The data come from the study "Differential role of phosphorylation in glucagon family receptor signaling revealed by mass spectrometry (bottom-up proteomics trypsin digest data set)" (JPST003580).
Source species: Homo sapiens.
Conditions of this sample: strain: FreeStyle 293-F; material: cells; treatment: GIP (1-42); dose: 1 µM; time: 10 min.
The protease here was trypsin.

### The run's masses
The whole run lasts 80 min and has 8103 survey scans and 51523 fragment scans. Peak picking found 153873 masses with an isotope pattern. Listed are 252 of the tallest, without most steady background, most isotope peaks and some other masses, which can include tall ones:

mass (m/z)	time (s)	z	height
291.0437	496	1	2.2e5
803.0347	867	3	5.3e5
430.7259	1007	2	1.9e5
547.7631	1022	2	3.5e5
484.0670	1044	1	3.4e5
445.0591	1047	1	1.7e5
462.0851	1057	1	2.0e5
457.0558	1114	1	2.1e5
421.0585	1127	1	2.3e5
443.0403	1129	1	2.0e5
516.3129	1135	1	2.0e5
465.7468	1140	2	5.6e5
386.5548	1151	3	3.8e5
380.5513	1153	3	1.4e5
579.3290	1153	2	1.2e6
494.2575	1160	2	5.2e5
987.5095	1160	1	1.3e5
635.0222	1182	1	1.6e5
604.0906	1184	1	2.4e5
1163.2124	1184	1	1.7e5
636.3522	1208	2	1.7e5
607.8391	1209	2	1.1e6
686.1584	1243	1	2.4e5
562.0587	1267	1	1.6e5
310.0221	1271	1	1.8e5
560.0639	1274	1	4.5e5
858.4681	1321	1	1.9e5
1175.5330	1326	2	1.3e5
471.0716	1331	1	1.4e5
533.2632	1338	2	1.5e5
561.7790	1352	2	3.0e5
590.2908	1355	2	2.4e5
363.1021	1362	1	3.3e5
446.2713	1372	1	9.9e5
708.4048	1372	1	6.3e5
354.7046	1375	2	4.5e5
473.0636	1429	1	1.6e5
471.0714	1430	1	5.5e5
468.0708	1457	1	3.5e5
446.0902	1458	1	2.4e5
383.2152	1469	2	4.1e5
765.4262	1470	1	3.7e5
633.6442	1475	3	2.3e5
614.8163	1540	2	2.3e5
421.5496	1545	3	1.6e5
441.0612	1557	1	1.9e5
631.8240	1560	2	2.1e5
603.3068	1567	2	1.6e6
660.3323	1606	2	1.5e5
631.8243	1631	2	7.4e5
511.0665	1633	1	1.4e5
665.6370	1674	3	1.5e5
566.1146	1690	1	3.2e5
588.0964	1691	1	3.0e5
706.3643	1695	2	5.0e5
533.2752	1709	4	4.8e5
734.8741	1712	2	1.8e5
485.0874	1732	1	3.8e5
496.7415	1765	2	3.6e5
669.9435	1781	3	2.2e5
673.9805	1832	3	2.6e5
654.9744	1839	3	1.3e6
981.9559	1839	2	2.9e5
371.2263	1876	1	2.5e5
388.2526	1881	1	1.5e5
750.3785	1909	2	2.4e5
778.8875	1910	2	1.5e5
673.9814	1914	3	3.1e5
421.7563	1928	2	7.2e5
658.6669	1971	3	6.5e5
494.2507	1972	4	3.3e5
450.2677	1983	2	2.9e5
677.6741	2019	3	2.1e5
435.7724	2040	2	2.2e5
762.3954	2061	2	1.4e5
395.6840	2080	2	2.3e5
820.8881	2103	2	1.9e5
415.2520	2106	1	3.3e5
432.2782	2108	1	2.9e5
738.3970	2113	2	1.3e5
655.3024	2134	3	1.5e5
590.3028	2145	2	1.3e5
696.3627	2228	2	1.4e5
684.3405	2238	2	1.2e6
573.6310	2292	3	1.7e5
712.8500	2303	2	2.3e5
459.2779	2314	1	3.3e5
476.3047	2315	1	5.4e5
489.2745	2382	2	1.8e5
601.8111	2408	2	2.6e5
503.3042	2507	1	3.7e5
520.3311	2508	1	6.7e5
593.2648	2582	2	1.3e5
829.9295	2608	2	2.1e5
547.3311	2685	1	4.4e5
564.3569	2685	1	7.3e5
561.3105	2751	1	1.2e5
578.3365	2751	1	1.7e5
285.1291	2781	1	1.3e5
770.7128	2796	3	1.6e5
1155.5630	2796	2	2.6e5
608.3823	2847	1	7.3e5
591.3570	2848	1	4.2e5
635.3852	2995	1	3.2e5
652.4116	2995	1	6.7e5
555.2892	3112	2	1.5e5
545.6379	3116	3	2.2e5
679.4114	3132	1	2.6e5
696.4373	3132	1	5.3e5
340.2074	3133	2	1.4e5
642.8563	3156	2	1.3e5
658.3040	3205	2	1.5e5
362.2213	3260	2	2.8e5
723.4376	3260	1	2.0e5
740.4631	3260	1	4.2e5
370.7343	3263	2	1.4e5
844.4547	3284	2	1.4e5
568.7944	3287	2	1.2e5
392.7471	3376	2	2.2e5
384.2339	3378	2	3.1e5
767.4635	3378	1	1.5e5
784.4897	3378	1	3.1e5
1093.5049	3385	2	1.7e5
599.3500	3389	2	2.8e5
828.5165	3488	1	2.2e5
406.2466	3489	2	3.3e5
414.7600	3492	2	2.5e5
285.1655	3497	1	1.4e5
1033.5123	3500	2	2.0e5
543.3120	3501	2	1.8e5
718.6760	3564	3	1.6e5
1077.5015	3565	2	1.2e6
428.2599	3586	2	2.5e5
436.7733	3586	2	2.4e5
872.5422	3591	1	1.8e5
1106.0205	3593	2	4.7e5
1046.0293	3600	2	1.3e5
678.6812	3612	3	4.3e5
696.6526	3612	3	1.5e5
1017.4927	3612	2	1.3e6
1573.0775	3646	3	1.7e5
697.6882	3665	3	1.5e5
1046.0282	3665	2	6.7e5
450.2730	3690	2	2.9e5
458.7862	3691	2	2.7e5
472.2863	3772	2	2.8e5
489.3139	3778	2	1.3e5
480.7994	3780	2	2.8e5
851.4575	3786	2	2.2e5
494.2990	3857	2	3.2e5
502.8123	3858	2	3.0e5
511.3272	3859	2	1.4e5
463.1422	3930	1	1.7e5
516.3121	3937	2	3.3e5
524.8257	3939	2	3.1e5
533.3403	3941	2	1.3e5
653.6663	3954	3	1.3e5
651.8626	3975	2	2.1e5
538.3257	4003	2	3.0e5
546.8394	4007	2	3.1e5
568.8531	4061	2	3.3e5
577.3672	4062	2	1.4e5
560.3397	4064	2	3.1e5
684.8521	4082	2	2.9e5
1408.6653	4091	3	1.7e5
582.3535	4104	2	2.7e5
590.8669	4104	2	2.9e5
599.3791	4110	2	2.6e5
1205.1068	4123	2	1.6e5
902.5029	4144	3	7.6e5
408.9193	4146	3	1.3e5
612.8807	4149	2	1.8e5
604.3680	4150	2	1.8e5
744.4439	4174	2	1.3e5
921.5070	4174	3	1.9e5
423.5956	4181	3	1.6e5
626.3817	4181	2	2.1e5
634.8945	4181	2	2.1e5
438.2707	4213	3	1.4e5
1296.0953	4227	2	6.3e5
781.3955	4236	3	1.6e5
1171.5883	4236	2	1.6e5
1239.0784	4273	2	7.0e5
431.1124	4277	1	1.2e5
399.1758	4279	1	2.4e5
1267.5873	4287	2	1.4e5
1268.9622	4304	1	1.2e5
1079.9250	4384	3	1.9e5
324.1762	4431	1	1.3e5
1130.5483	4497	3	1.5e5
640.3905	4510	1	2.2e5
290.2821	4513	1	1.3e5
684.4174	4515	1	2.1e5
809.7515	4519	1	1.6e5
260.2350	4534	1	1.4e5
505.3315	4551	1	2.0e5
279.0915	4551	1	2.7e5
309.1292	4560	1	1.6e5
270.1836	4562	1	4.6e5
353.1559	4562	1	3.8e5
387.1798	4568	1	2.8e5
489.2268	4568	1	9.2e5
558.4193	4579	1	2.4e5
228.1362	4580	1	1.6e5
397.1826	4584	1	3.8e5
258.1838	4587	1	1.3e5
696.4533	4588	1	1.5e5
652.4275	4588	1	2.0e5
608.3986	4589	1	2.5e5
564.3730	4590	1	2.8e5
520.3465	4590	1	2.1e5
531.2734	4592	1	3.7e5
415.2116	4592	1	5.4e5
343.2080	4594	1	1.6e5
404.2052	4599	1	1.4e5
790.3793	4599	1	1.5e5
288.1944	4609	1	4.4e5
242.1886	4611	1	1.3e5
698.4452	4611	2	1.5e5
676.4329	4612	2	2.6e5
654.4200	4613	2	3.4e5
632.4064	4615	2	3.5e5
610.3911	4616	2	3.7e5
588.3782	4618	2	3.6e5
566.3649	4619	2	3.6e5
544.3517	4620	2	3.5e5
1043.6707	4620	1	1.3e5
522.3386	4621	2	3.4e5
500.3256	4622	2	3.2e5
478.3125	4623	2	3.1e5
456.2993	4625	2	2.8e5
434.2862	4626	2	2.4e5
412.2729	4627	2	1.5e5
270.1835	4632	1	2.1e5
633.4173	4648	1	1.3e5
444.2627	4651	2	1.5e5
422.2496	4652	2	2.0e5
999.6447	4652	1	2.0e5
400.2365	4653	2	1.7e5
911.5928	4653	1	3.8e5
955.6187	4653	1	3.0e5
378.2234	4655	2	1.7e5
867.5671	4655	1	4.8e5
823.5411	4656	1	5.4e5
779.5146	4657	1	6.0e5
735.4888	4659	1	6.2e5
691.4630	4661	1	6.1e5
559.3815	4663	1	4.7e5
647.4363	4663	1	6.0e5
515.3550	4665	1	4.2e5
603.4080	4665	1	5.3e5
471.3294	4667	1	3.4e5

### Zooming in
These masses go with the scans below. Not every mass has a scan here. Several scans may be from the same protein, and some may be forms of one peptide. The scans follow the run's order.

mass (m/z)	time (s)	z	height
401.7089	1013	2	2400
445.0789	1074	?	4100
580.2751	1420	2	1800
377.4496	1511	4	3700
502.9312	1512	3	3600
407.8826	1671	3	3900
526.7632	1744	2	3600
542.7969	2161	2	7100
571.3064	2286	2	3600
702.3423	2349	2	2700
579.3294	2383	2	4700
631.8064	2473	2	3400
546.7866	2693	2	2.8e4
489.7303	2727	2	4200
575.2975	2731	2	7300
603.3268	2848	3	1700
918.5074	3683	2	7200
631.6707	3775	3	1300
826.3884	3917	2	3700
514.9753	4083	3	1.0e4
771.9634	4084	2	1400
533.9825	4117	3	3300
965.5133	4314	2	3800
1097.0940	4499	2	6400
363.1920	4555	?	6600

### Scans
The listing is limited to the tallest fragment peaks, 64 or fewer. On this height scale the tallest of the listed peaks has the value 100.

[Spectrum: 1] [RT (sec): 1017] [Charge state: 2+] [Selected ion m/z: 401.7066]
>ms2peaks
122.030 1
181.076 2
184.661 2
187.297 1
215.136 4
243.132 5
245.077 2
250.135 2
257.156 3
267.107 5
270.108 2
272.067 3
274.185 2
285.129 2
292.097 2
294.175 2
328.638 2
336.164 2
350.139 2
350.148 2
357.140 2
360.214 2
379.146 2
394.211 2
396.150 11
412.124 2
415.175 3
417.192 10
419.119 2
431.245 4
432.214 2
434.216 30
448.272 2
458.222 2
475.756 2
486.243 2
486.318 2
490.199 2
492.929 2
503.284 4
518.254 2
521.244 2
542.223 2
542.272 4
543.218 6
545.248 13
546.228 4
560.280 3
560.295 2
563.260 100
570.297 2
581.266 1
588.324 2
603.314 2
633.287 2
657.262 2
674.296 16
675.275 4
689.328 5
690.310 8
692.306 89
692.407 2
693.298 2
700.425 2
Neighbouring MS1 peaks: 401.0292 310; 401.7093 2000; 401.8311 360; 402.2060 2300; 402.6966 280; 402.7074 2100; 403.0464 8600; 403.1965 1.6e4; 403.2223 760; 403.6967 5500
Proposed peptides:
1. IEQAEGR [35%]
Annotated peaks:
  215.136 a2
  243.132 b2
  336.164 y6-H2O^2
  432.214 y4
  542.272 y5-H2O
  560.280 y5
  689.328 y6

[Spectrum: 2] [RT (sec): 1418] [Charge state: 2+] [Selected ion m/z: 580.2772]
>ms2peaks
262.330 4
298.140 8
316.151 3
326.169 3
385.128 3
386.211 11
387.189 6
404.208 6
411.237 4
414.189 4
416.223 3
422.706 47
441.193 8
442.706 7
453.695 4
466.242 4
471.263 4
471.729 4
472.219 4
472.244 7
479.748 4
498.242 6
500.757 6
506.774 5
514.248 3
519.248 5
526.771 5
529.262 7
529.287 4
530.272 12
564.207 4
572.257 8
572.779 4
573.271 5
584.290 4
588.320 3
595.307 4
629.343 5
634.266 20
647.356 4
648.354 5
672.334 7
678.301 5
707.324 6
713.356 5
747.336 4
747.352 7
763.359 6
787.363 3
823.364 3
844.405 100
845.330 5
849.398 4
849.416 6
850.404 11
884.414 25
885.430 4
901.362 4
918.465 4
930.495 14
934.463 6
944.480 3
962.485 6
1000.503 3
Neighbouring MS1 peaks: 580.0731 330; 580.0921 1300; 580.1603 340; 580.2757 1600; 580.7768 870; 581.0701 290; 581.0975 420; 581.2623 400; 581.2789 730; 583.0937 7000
Proposed peptides:
1. ESVPLDDQEK [99%]
Annotated peaks:
  298.140 b3-H2O
  316.151 b3
  326.169 internal PLD
  387.189 y3-NH3
  404.208 y3
  414.189 y7-NH3^2
  422.706 y7^2
  472.244 y8^2
  519.248 y4
  634.266 y5
  747.352 y6
  844.405 y7
  884.414 b8

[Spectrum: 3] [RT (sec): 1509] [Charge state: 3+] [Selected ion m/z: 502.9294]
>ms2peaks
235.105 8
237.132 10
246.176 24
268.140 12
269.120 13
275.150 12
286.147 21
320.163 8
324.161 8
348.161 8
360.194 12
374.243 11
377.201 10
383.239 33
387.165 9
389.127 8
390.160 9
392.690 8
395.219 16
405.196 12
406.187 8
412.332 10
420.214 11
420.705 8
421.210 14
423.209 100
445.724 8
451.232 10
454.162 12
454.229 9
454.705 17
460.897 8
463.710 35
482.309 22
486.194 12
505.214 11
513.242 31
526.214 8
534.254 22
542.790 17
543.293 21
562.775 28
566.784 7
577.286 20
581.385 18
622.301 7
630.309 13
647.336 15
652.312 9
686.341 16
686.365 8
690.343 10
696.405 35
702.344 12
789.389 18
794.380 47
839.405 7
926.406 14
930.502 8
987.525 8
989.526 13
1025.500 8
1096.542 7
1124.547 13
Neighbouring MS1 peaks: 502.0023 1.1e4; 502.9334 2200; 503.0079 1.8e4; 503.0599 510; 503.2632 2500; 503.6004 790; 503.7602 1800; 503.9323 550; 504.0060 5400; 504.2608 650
Proposed peptides:
1. ERHPGSFDVVHVK [99%]
Annotated peaks:
  235.105 internal SF
  237.132 internal VH
  268.140 b2-H2O
  269.120 b2-NH3
  286.147 b2
  383.239 y3
  395.219 a3
  405.196 b3-H2O
  406.187 b3-NH3
  423.209 b3
  451.232 internal DVVH
  454.705 b8-H2O^2
  463.710 b8^2
  482.309 y4
  513.242 b9^2
  542.790 y10^2
  543.293 y10^2+i
  562.775 b10^2
  577.286 b5
  581.385 y5
  622.301 b11-H2O^2
  696.405 y6
  926.406 b8
  930.502 y8
  987.525 y9
  1124.547 b10

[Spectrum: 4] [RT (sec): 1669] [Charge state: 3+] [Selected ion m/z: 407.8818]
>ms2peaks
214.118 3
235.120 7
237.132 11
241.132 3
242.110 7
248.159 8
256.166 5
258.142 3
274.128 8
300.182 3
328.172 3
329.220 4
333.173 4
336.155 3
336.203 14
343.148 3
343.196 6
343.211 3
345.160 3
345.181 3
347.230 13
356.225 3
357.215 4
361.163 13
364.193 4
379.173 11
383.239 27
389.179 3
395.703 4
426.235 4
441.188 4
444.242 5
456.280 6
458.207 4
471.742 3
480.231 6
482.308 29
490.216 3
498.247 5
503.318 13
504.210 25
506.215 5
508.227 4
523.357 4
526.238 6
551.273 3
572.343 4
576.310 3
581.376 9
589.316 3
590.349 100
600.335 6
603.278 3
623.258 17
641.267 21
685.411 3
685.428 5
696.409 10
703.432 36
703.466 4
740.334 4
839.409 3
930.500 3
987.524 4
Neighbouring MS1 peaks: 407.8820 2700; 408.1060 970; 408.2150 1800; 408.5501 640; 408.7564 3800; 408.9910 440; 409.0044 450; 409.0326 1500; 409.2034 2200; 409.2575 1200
Compared with scan 3, this peptide measures about 285.14 Da lighter. Shared peaks include scan 3's y3, y4, y5, y6, y8 and y9. Shifted by that mass: that scan's b8 to 641.267 (b6 here), b10 to 839.409 (b8 here).
Proposed peptides:
1. HPGSFDVVHVK [99%]
Annotated peaks:
  235.120 b2
  274.128 b3-H2O
  336.203 internal VVH
  361.163 b4-H2O
  379.173 b4
  383.239 y3
  389.179 internal PGSF
  482.308 y4
  498.247 a5
  504.210 internal PGSFD
  508.227 b5-H2O
  526.238 b5
  581.376 y5
  603.278 internal PGSFDV
  623.258 b6-H2O
  641.267 b6
  696.409 y6
  740.334 b7
  839.409 b8
  930.500 y8
  987.524 y9

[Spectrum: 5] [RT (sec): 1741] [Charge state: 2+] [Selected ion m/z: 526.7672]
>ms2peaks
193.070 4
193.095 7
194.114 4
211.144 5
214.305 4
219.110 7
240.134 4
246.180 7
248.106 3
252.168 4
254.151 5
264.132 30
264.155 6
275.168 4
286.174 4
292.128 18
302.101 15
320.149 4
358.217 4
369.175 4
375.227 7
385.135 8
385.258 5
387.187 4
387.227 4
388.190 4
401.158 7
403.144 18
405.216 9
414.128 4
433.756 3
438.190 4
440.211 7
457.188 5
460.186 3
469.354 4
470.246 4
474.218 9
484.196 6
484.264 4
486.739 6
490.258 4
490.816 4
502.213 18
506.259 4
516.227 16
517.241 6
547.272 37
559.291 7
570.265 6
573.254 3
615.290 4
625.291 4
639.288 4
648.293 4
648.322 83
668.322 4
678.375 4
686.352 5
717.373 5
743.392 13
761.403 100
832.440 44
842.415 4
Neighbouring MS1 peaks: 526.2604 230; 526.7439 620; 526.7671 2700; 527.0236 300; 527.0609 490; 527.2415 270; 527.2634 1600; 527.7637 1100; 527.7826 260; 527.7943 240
Proposed peptides:
1. (+57.02)-YALTGDEVK [85%]
Annotated peaks:
  193.095 a1
  246.180 y2
  264.132 a2
  286.174 internal ALT
  292.128 b2
  375.227 y3
  387.187 internal LTGD
  403.144 internal TGDE
  405.216 b3
  490.258 y4
  506.259 b4
  547.272 y5
  648.322 y6
  743.392 y7-H2O
  761.403 y7
  832.440 y8

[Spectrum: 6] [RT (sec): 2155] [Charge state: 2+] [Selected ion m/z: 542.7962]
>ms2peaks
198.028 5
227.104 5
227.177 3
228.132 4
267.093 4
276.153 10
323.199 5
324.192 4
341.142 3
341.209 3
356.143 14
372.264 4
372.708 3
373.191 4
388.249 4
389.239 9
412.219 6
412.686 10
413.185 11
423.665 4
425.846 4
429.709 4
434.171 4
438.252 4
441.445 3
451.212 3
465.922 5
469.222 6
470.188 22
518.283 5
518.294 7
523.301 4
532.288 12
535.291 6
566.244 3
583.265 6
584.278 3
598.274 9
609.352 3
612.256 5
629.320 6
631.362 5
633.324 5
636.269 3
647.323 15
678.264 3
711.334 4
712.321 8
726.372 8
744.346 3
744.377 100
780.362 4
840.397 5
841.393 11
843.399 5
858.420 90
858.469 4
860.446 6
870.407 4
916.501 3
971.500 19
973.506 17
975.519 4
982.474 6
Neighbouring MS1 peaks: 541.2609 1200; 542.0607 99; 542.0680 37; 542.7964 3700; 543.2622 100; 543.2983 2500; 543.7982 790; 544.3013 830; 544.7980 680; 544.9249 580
Proposed peptides:
1. ILNPEEIEK [99%]
Annotated peaks:
  227.104 internal PE
  227.177 b2
  228.132 internal LN
  276.153 y2
  324.192 b3-NH3
  341.142 internal NPE
  356.143 internal PEE
  389.239 y3
  429.709 y7^2
  470.188 internal NPEE
  518.283 y4
  598.274 internal PEEIE
  629.320 y5-H2O
  647.323 y5
  726.372 y6-H2O
  744.377 y6
  840.397 y7-H2O
  841.393 y7-NH3
  858.420 y7
  971.500 y8

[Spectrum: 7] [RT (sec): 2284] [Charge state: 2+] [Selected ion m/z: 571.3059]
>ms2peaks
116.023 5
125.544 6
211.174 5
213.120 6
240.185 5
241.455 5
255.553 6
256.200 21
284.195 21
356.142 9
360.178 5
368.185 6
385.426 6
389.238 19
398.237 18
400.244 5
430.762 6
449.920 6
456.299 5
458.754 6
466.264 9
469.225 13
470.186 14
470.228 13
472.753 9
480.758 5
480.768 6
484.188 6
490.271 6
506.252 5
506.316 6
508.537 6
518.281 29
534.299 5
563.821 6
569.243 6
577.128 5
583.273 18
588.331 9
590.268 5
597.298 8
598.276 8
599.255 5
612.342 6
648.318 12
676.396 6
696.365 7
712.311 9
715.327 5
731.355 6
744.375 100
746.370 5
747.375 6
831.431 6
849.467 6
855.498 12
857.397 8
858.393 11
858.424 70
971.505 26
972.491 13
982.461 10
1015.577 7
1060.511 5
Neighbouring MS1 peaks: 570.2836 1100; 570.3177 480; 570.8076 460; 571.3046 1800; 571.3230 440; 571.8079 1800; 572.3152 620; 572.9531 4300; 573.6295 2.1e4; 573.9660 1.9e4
Relative to scan 6, this peptide measures about 57.02 Da heavier. Recurring here: scan 6's y3, y4, y6, y7 and y8. Shifted by that mass: scan 6's b2 to 284.195.
Proposed peptides:
1. (+57.02)-ILNPEEIEK [85%]
Annotated peaks:
  256.200 a2
  284.195 b2
  356.142 internal PEE
  389.238 y3
  398.237 b3
  469.225 internal PEEI
  470.186 internal NPEE
  518.281 y4
  744.375 y6
  858.424 y7
  971.505 y8

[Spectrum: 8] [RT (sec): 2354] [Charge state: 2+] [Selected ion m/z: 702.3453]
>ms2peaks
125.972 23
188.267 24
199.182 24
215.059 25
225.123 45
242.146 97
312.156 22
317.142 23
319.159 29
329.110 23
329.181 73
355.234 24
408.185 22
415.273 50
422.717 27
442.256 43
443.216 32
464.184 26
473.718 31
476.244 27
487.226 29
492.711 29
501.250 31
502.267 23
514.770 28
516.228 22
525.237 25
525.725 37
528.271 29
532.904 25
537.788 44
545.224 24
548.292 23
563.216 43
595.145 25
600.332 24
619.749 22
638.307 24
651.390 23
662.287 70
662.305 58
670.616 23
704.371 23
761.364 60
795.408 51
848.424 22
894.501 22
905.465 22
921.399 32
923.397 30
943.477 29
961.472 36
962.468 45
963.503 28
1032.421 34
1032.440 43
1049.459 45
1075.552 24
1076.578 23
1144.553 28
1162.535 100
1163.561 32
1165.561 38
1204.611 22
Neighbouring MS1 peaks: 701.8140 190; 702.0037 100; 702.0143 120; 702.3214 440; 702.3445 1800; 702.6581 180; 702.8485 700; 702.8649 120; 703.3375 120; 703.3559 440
Proposed peptides:
1. LQIQC(+57.02)VVEDD(+57.02)K [65%]
Annotated peaks:
  225.123 b2-NH3
  242.146 b2
  319.159 y2
  355.234 b3
  443.216 internal VVED
  501.250 internal IQC(+57.02)V
  516.228 y8-H2O^2
  525.237 y8^2
  545.224 y4-H2O
  662.305 y5
  761.364 y6
  921.399 y7
  1032.421 y8-NH3
  1049.459 y8
  1144.553 y9-H2O
  1162.535 y9

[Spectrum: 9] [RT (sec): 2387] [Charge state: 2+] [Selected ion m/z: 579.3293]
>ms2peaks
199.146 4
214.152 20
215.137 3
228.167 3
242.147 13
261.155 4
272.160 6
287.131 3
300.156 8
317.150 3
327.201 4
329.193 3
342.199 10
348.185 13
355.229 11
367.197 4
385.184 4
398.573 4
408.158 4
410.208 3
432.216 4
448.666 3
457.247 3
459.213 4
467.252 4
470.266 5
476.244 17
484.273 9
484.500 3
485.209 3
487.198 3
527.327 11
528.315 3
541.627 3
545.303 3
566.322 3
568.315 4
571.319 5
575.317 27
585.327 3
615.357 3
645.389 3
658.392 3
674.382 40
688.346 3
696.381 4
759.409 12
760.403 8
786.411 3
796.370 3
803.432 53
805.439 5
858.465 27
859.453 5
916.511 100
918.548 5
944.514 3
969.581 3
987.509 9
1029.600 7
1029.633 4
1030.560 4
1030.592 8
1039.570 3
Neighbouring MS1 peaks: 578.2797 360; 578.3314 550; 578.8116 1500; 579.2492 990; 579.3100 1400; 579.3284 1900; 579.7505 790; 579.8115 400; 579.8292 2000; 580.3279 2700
Proposed peptides:
1. (+57.02)-ALLEVVQSGGK [70%]
Annotated peaks:
  214.152 a2
  242.147 b2
  261.155 y3
  327.201 internal VVQ
  342.199 internal LEV
  348.185 y4
  355.229 b3
  459.213 y5-NH3
  476.244 y5
  484.273 b4
  575.317 y6
  674.382 y7
  786.411 y8-NH3
  803.432 y8
  916.511 y9
  1029.600 y10

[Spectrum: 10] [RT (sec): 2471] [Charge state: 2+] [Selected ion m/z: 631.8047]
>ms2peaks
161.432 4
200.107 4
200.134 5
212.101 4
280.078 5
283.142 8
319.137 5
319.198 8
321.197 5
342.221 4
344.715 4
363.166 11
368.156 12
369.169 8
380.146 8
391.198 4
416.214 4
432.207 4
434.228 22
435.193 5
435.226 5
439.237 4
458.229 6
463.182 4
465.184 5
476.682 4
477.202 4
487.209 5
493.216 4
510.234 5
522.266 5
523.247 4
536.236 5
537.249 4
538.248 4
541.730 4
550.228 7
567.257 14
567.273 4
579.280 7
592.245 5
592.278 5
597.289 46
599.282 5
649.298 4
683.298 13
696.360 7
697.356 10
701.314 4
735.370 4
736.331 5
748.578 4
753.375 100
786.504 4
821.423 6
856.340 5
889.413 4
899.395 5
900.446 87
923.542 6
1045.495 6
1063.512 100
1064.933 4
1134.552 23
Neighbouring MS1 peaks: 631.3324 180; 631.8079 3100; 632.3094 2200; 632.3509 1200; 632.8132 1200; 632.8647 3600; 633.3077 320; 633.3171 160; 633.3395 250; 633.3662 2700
Proposed peptides:
1. (+57.02)-AAYFGVYDTAK [90%]
Annotated peaks:
  319.198 y3
  363.166 b3
  380.146 internal YDT
  416.214 y4-H2O
  434.228 y4
  510.234 b4
  523.247 y9-H2O^2
  567.257 b5
  579.280 y5-H2O
  597.289 y5
  696.360 y6
  735.370 y7-H2O
  753.375 y7
  900.446 y8
  1045.495 y9-H2O
  1063.512 y9
  1134.552 y10

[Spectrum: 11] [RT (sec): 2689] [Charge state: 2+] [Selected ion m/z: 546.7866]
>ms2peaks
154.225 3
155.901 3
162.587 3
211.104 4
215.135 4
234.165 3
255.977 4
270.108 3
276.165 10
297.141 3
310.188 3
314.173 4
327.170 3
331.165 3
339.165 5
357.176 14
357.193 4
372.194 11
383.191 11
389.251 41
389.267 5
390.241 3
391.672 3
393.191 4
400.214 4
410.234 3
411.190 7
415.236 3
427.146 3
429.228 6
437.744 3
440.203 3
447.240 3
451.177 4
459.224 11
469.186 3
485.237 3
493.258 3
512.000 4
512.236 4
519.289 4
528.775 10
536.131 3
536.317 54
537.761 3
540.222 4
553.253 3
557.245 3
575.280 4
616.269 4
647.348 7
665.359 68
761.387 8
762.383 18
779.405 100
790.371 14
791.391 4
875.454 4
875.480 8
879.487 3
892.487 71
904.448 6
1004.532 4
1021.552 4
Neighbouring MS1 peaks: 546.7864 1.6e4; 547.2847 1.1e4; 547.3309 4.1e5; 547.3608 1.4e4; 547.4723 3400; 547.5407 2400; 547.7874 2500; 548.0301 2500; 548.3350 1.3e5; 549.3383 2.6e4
Proposed peptides:
1. AELNEFLTR [99%]
Annotated peaks:
  276.165 y2
  314.173 b3
  339.165 internal ELN-H2O
  357.176 internal ELN
  389.251 y3
  411.190 b4-NH3
  437.744 y7-H2O^2
  519.289 y4-NH3
  536.317 y4
  540.222 b5-NH3
  647.348 y5-H2O
  665.359 y5
  761.387 y6-H2O
  762.383 y6-NH3
  779.405 y6
  875.454 y7-NH3
  892.487 y7

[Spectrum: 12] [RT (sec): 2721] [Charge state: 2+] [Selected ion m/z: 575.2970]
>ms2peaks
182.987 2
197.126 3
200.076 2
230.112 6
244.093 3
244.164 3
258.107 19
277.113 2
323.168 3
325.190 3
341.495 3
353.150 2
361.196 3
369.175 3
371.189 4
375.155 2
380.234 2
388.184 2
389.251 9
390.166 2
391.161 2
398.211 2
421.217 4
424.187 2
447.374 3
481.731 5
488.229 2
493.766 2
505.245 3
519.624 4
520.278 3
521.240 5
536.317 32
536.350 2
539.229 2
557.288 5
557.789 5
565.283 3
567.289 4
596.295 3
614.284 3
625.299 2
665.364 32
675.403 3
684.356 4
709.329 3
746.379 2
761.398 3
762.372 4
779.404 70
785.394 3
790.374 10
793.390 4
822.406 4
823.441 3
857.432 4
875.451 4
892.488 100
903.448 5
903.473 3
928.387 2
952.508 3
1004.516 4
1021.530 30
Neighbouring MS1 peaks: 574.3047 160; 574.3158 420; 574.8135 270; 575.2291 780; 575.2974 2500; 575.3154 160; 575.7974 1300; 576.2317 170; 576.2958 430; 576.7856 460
Against scan 11, this peptide measures about 57.02 Da heavier. The peaks in common include that scan's y3, y4, y5, y6 and y7. Shifted by that mass: that scan's b3 to 371.189.
Proposed peptides:
1. (+57.02)-AELNEFLTR [85%]
Annotated peaks:
  230.112 a2
  244.093 internal NE
  258.107 b2
  371.189 b3
  389.251 y3
  391.161 internal NEF
  536.317 y4
  614.284 b5
  665.364 y5
  761.398 y6-H2O
  762.372 y6-NH3
  779.404 y6
  875.451 y7-NH3
  892.488 y7
  1004.516 y8-NH3
  1021.530 y8

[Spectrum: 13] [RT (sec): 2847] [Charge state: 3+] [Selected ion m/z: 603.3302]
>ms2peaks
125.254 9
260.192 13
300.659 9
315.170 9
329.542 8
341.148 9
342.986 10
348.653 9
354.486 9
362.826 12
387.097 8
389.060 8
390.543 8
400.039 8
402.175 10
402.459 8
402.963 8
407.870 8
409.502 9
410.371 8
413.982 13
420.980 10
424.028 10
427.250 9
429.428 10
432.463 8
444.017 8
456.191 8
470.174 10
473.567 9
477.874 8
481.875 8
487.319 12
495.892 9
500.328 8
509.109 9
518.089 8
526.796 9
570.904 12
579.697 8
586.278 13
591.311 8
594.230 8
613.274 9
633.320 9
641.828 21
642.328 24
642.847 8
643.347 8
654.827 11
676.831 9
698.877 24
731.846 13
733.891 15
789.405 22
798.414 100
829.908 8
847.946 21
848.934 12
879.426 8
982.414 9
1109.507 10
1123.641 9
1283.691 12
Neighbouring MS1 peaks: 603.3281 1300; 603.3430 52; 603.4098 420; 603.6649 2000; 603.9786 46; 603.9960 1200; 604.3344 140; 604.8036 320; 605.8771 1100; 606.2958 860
Proposed peptides:
1. LVEALC(+57.02)AEH(+57.02)QINLIK [30%]
2. LVEALC(+57.02)AE(+57.02)HQINLIK [5%]
Annotated peaks, taking the likeliest candidate:
  260.192 y2
  487.319 y4
  633.320 y10-NH3^2
  641.828 y10^2
  642.328 y10^2+i
  733.891 y12^2
  789.405 y13-H2O^2
  798.414 y13^2
  847.946 y14^2

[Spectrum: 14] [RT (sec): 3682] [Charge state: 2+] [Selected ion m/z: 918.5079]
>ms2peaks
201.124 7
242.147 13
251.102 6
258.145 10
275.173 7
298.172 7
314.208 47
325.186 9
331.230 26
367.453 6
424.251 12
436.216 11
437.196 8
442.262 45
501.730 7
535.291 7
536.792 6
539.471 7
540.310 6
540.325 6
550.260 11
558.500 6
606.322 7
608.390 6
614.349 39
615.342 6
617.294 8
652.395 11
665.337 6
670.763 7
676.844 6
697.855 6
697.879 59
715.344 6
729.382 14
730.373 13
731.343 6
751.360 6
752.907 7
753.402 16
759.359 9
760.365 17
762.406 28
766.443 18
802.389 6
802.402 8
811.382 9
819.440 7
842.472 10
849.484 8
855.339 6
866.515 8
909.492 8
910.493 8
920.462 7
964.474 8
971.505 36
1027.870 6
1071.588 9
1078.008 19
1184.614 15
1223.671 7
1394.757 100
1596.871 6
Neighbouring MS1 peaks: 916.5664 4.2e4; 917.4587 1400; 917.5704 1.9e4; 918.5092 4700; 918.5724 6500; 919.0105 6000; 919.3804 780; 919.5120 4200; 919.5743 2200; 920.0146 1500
Proposed peptides: unassigned

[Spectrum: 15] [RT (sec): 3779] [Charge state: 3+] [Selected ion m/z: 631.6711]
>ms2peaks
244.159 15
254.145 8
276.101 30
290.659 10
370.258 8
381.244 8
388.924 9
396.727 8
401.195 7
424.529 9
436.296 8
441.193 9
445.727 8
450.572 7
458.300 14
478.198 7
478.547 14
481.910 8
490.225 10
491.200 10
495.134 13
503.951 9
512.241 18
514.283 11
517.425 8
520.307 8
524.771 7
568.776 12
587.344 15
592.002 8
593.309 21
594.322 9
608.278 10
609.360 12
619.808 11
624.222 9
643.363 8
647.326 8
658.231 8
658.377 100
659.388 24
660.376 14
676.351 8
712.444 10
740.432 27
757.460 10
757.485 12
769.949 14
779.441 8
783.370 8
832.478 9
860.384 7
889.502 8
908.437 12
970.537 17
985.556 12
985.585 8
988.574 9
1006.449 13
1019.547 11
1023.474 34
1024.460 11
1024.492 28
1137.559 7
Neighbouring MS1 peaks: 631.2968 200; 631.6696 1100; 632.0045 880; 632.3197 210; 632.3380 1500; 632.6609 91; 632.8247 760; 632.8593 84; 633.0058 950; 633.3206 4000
Proposed peptides:
1. (+57.02)-GLEHVTVDDLVAEITPK [25%]
2. GLEH(+57.02)VTVDDLVAEITPK [10%]
Annotated peaks, taking the likeliest candidate:
  445.727 b8-H2O^2
  458.300 y4
  512.241 b9^2
  568.776 b10^2
  587.344 y5
  593.309 b5
  658.377 y6
  676.351 b6-H2O
  740.432 y7-NH3
  757.460 y7
  908.437 b8
  985.556 y9
  1023.474 b9

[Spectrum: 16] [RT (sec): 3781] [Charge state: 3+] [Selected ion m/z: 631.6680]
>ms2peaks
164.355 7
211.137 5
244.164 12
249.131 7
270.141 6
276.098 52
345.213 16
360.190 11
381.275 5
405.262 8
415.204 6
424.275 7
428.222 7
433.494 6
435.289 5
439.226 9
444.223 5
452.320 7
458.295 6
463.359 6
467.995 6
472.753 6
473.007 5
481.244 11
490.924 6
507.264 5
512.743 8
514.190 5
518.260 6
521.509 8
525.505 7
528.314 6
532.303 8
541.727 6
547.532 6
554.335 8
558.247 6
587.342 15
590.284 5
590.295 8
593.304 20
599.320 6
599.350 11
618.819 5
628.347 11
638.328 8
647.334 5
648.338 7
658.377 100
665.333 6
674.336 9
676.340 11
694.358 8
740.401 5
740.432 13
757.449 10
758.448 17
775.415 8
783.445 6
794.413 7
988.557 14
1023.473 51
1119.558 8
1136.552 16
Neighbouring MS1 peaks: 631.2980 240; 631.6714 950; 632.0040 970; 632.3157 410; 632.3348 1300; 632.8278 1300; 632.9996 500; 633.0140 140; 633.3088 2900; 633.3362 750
Proposed peptides:
1. (+57.02)-GLEHVTVDDLVAEITPK [45%]
2. GLEH(+57.02)VTVDDLVAEITPK [20%]
Annotated peaks, taking the likeliest candidate:
  244.164 y2
  345.213 y3
  458.295 y4
  587.342 y5
  593.304 b5
  658.377 y6
  676.340 b6-H2O
  694.358 b6
  740.432 y7-NH3
  757.449 y7
  775.415 b7-H2O
  1023.473 b9
  1136.552 b10

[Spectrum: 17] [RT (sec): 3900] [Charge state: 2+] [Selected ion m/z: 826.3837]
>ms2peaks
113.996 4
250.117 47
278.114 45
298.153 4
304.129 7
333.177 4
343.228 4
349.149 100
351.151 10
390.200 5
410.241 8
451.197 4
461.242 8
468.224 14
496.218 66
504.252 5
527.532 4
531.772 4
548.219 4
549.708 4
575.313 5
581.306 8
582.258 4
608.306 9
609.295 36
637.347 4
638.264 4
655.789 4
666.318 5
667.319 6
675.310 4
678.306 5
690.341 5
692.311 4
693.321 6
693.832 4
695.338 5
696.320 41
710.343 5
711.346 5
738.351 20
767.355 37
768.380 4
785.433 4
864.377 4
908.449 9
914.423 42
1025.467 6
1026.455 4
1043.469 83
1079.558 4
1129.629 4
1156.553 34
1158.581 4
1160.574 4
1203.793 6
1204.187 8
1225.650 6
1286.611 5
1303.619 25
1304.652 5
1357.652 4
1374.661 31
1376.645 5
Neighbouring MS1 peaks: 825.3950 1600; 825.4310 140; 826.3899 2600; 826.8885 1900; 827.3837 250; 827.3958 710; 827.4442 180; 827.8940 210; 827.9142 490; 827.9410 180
Proposed peptides:
1. (+57.02)-GYAFIEFASFEDAK [75%]
Annotated peaks:
  250.117 a2
  278.114 b2
  333.177 y3
  349.149 b3
  390.200 internal FIE
  461.242 internal AFIE
  468.224 a4
  496.218 b4
  581.306 a5
  609.295 b5
  678.306 y6-H2O
  696.320 y6
  738.351 b6
  767.355 y7
  914.423 y8
  1025.467 b9-H2O
  1156.553 y10
  1303.619 y11
  1374.661 y12

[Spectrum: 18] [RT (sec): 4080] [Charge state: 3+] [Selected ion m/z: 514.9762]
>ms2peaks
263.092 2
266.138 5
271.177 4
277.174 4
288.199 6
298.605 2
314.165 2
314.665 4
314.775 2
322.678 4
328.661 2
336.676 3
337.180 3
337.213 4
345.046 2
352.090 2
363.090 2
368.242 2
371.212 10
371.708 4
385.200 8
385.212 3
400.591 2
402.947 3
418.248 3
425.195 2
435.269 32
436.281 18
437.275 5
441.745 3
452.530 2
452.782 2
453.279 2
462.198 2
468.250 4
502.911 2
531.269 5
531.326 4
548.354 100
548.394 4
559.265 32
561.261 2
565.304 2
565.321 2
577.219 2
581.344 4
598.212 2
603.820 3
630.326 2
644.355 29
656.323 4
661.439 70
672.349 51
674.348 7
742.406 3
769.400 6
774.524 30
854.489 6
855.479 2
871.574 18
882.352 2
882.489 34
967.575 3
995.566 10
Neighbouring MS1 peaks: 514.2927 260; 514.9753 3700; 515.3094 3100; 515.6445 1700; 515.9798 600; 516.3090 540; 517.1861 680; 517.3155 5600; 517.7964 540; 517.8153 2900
Proposed peptides:
1. LREC(+57.02)LPLIIFLR [99%]
Annotated peaks:
  271.177 y2-NH3
  288.199 y2
  336.676 b5^2
  385.200 b6^2
  418.248 y3-NH3
  435.269 y3
  441.745 b7^2
  531.269 a4
  531.326 y4-NH3
  548.354 y4
  559.265 b4
  644.355 a5
  661.439 y5
  672.349 b5
  769.400 b6
  774.524 y6
  854.489 a7
  871.574 y7
  882.489 b7
  967.575 a8
  995.566 b8

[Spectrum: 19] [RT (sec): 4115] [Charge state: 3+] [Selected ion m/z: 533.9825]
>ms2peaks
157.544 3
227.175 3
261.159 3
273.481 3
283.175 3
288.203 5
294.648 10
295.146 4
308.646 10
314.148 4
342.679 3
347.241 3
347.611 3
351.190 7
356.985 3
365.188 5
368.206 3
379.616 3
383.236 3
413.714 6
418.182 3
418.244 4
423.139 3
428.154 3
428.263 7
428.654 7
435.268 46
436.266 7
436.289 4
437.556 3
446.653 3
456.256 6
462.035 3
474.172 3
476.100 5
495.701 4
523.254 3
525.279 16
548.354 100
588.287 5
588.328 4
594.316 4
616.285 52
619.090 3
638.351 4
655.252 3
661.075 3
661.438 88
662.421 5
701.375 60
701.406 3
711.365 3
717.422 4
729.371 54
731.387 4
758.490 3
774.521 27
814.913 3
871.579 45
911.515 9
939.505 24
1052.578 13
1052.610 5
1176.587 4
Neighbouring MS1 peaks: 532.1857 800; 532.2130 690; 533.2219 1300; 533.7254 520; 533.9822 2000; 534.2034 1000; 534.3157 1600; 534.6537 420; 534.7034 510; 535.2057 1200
Against scan 18, the neutral mass is about 57.02 Da heavier. Recurring here: that scan's y2, y3, y4, y5, y6 and y7. Shifted by that mass, divided by the ion's charge: that scan's b4 to 616.285, b5 to 729.371, b5^2 to 365.188, b6^2 to 413.714, b7 to 939.505.
Proposed peptides:
1. (+57.02)-LREC(+57.02)LPLIIFLR [70%]
Annotated peaks:
  227.175 internal LI
  261.159 internal IF
  288.203 y2
  308.646 b4^2
  365.188 b5^2
  413.714 b6^2
  418.244 y3-NH3
  428.263 a3
  435.268 y3
  436.289 y7^2
  456.256 b3
  548.354 y4
  588.287 a4
  616.285 b4
  661.438 y5
  701.375 a5
  711.365 b5-H2O
  729.371 b5
  774.521 y6
  871.579 y7
  911.515 a7
  939.505 b7
  1052.578 b8

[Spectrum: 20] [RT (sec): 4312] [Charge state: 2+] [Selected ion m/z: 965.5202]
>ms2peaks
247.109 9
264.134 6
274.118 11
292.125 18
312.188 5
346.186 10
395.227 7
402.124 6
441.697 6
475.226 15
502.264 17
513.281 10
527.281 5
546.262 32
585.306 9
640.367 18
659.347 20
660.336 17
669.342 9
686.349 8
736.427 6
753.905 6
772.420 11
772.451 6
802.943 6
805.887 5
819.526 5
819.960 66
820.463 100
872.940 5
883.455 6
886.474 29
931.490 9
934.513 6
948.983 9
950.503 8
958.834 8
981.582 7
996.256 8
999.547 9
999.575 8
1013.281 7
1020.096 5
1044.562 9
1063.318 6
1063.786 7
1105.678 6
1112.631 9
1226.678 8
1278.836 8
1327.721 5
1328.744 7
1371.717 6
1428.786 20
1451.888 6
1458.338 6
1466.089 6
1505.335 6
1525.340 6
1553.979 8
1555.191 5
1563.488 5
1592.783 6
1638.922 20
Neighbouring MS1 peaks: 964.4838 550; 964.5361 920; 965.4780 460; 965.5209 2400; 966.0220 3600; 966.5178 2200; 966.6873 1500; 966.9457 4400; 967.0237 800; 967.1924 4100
Proposed peptides:
1. (+57.02)-FSPLTTNLINLLAENGR [70%]
Annotated peaks:
  264.134 a2
  274.118 b2-H2O
  292.125 b2
  346.186 y3
  475.226 y4
  502.264 b4
  527.281 internal PLTTN
  546.262 y5
  585.306 b5-H2O
  640.367 internal PLTTNL
  659.347 y6
  686.349 b6-H2O
  772.420 y7
  819.960 y15^2
  820.463 y15^2+i
  886.474 y8
  931.490 b8
  999.547 y9
  1044.562 b9
  1112.631 y10
  1226.678 y11
  1327.721 y12
  1428.786 y13
  1638.922 y15

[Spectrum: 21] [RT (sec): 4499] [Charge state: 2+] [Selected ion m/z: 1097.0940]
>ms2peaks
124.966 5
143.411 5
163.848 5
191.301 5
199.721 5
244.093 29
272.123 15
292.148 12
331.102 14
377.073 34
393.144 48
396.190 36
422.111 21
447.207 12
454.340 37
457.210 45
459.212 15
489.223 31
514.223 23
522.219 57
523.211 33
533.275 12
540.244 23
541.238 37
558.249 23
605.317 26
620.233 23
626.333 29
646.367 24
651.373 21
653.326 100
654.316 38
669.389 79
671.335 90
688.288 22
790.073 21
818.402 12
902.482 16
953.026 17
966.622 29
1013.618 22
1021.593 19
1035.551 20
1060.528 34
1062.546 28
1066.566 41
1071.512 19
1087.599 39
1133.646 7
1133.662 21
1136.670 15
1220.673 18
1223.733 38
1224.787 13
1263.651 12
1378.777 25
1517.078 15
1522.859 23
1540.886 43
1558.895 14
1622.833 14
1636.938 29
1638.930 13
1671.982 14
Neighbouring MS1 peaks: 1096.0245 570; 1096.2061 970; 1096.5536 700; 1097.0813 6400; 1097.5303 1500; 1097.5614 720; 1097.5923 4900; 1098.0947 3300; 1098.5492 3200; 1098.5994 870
Proposed peptides:
1. (+57.02)-VDQGTLFELILAANYLDIK [40%]
Annotated peaks:
  272.123 b2
  457.210 b4
  540.244 b5-H2O
  558.249 b5
  651.373 y5
  653.326 b6-H2O
  654.316 b6-NH3
  671.335 b6
  818.402 b7
  953.026 y17-NH3^2
  1060.528 b9
  1133.662 y10
  1522.859 y13

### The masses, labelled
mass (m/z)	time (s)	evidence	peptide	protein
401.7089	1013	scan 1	IEQAEGR (only a guess)	-
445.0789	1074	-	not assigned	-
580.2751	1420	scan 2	ESVPLDDQEK	PIGS
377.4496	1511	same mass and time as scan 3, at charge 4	ERHPGSFDVVHVK	RPS4X (or a close relative)
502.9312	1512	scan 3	ERHPGSFDVVHVK	RPS4X (or a close relative)
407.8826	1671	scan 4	HPGSFDVVHVK	RPS4X (or a close relative)
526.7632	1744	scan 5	(+57.02)-YALTGDEVK	RPS4X (or a close relative)
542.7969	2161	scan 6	ILNPEEIEK	PSMA7
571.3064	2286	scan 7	(+57.02)-ILNPEEIEK	PSMA7
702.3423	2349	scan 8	LQIQC(+57.02)VVEDD(+57.02)K (uncertain)	EEF1D (or a close relative), if the peptide is right
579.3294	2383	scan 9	(+57.02)-ALLEVVQSGGK (uncertain)	PSMA7 (or a close relative), if the peptide is right
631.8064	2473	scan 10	(+57.02)-AAYFGVYDTAK	SLC25A6 (or a close relative)
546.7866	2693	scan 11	AELNEFLTR	RPS3
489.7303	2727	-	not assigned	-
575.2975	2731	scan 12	(+57.02)-AELNEFLTR	RPS3
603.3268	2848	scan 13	LVEALC(+57.02)AEH(+57.02)QINLIK (only a guess)	RPS12, if the peptide is right
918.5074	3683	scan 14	not assigned	-
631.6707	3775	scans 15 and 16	(+57.02)-GLEHVTVDDLVAEITPK (only a guess)	ENY2, if the peptide is right
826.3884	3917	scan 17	(+57.02)-GYAFIEFASFEDAK (uncertain)	NCL, if the peptide is right
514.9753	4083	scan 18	LREC(+57.02)LPLIIFLR	RPS4X
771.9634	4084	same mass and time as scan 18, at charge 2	LREC(+57.02)LPLIIFLR	RPS4X
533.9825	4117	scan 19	(+57.02)-LREC(+57.02)LPLIIFLR (uncertain)	RPS4X, if the peptide is right
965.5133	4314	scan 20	(+57.02)-FSPLTTNLINLLAENGR (uncertain)	ATP5PO, if the peptide is right
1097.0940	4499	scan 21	(+57.02)-VDQGTLFELILAANYLDIK (only a guess)	SKP1, if the peptide is right
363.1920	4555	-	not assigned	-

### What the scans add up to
- Scans 3, 4, 5 and 18: 4 peptides of Small ribosomal subunit protein eS4, X isoform (RPS4X, P62701). These scans cover residues 38-49, 54-62 and 199-211 of its 263 residues. 3 of the peptides could also come from a close relative. Scan 19 may belong here too.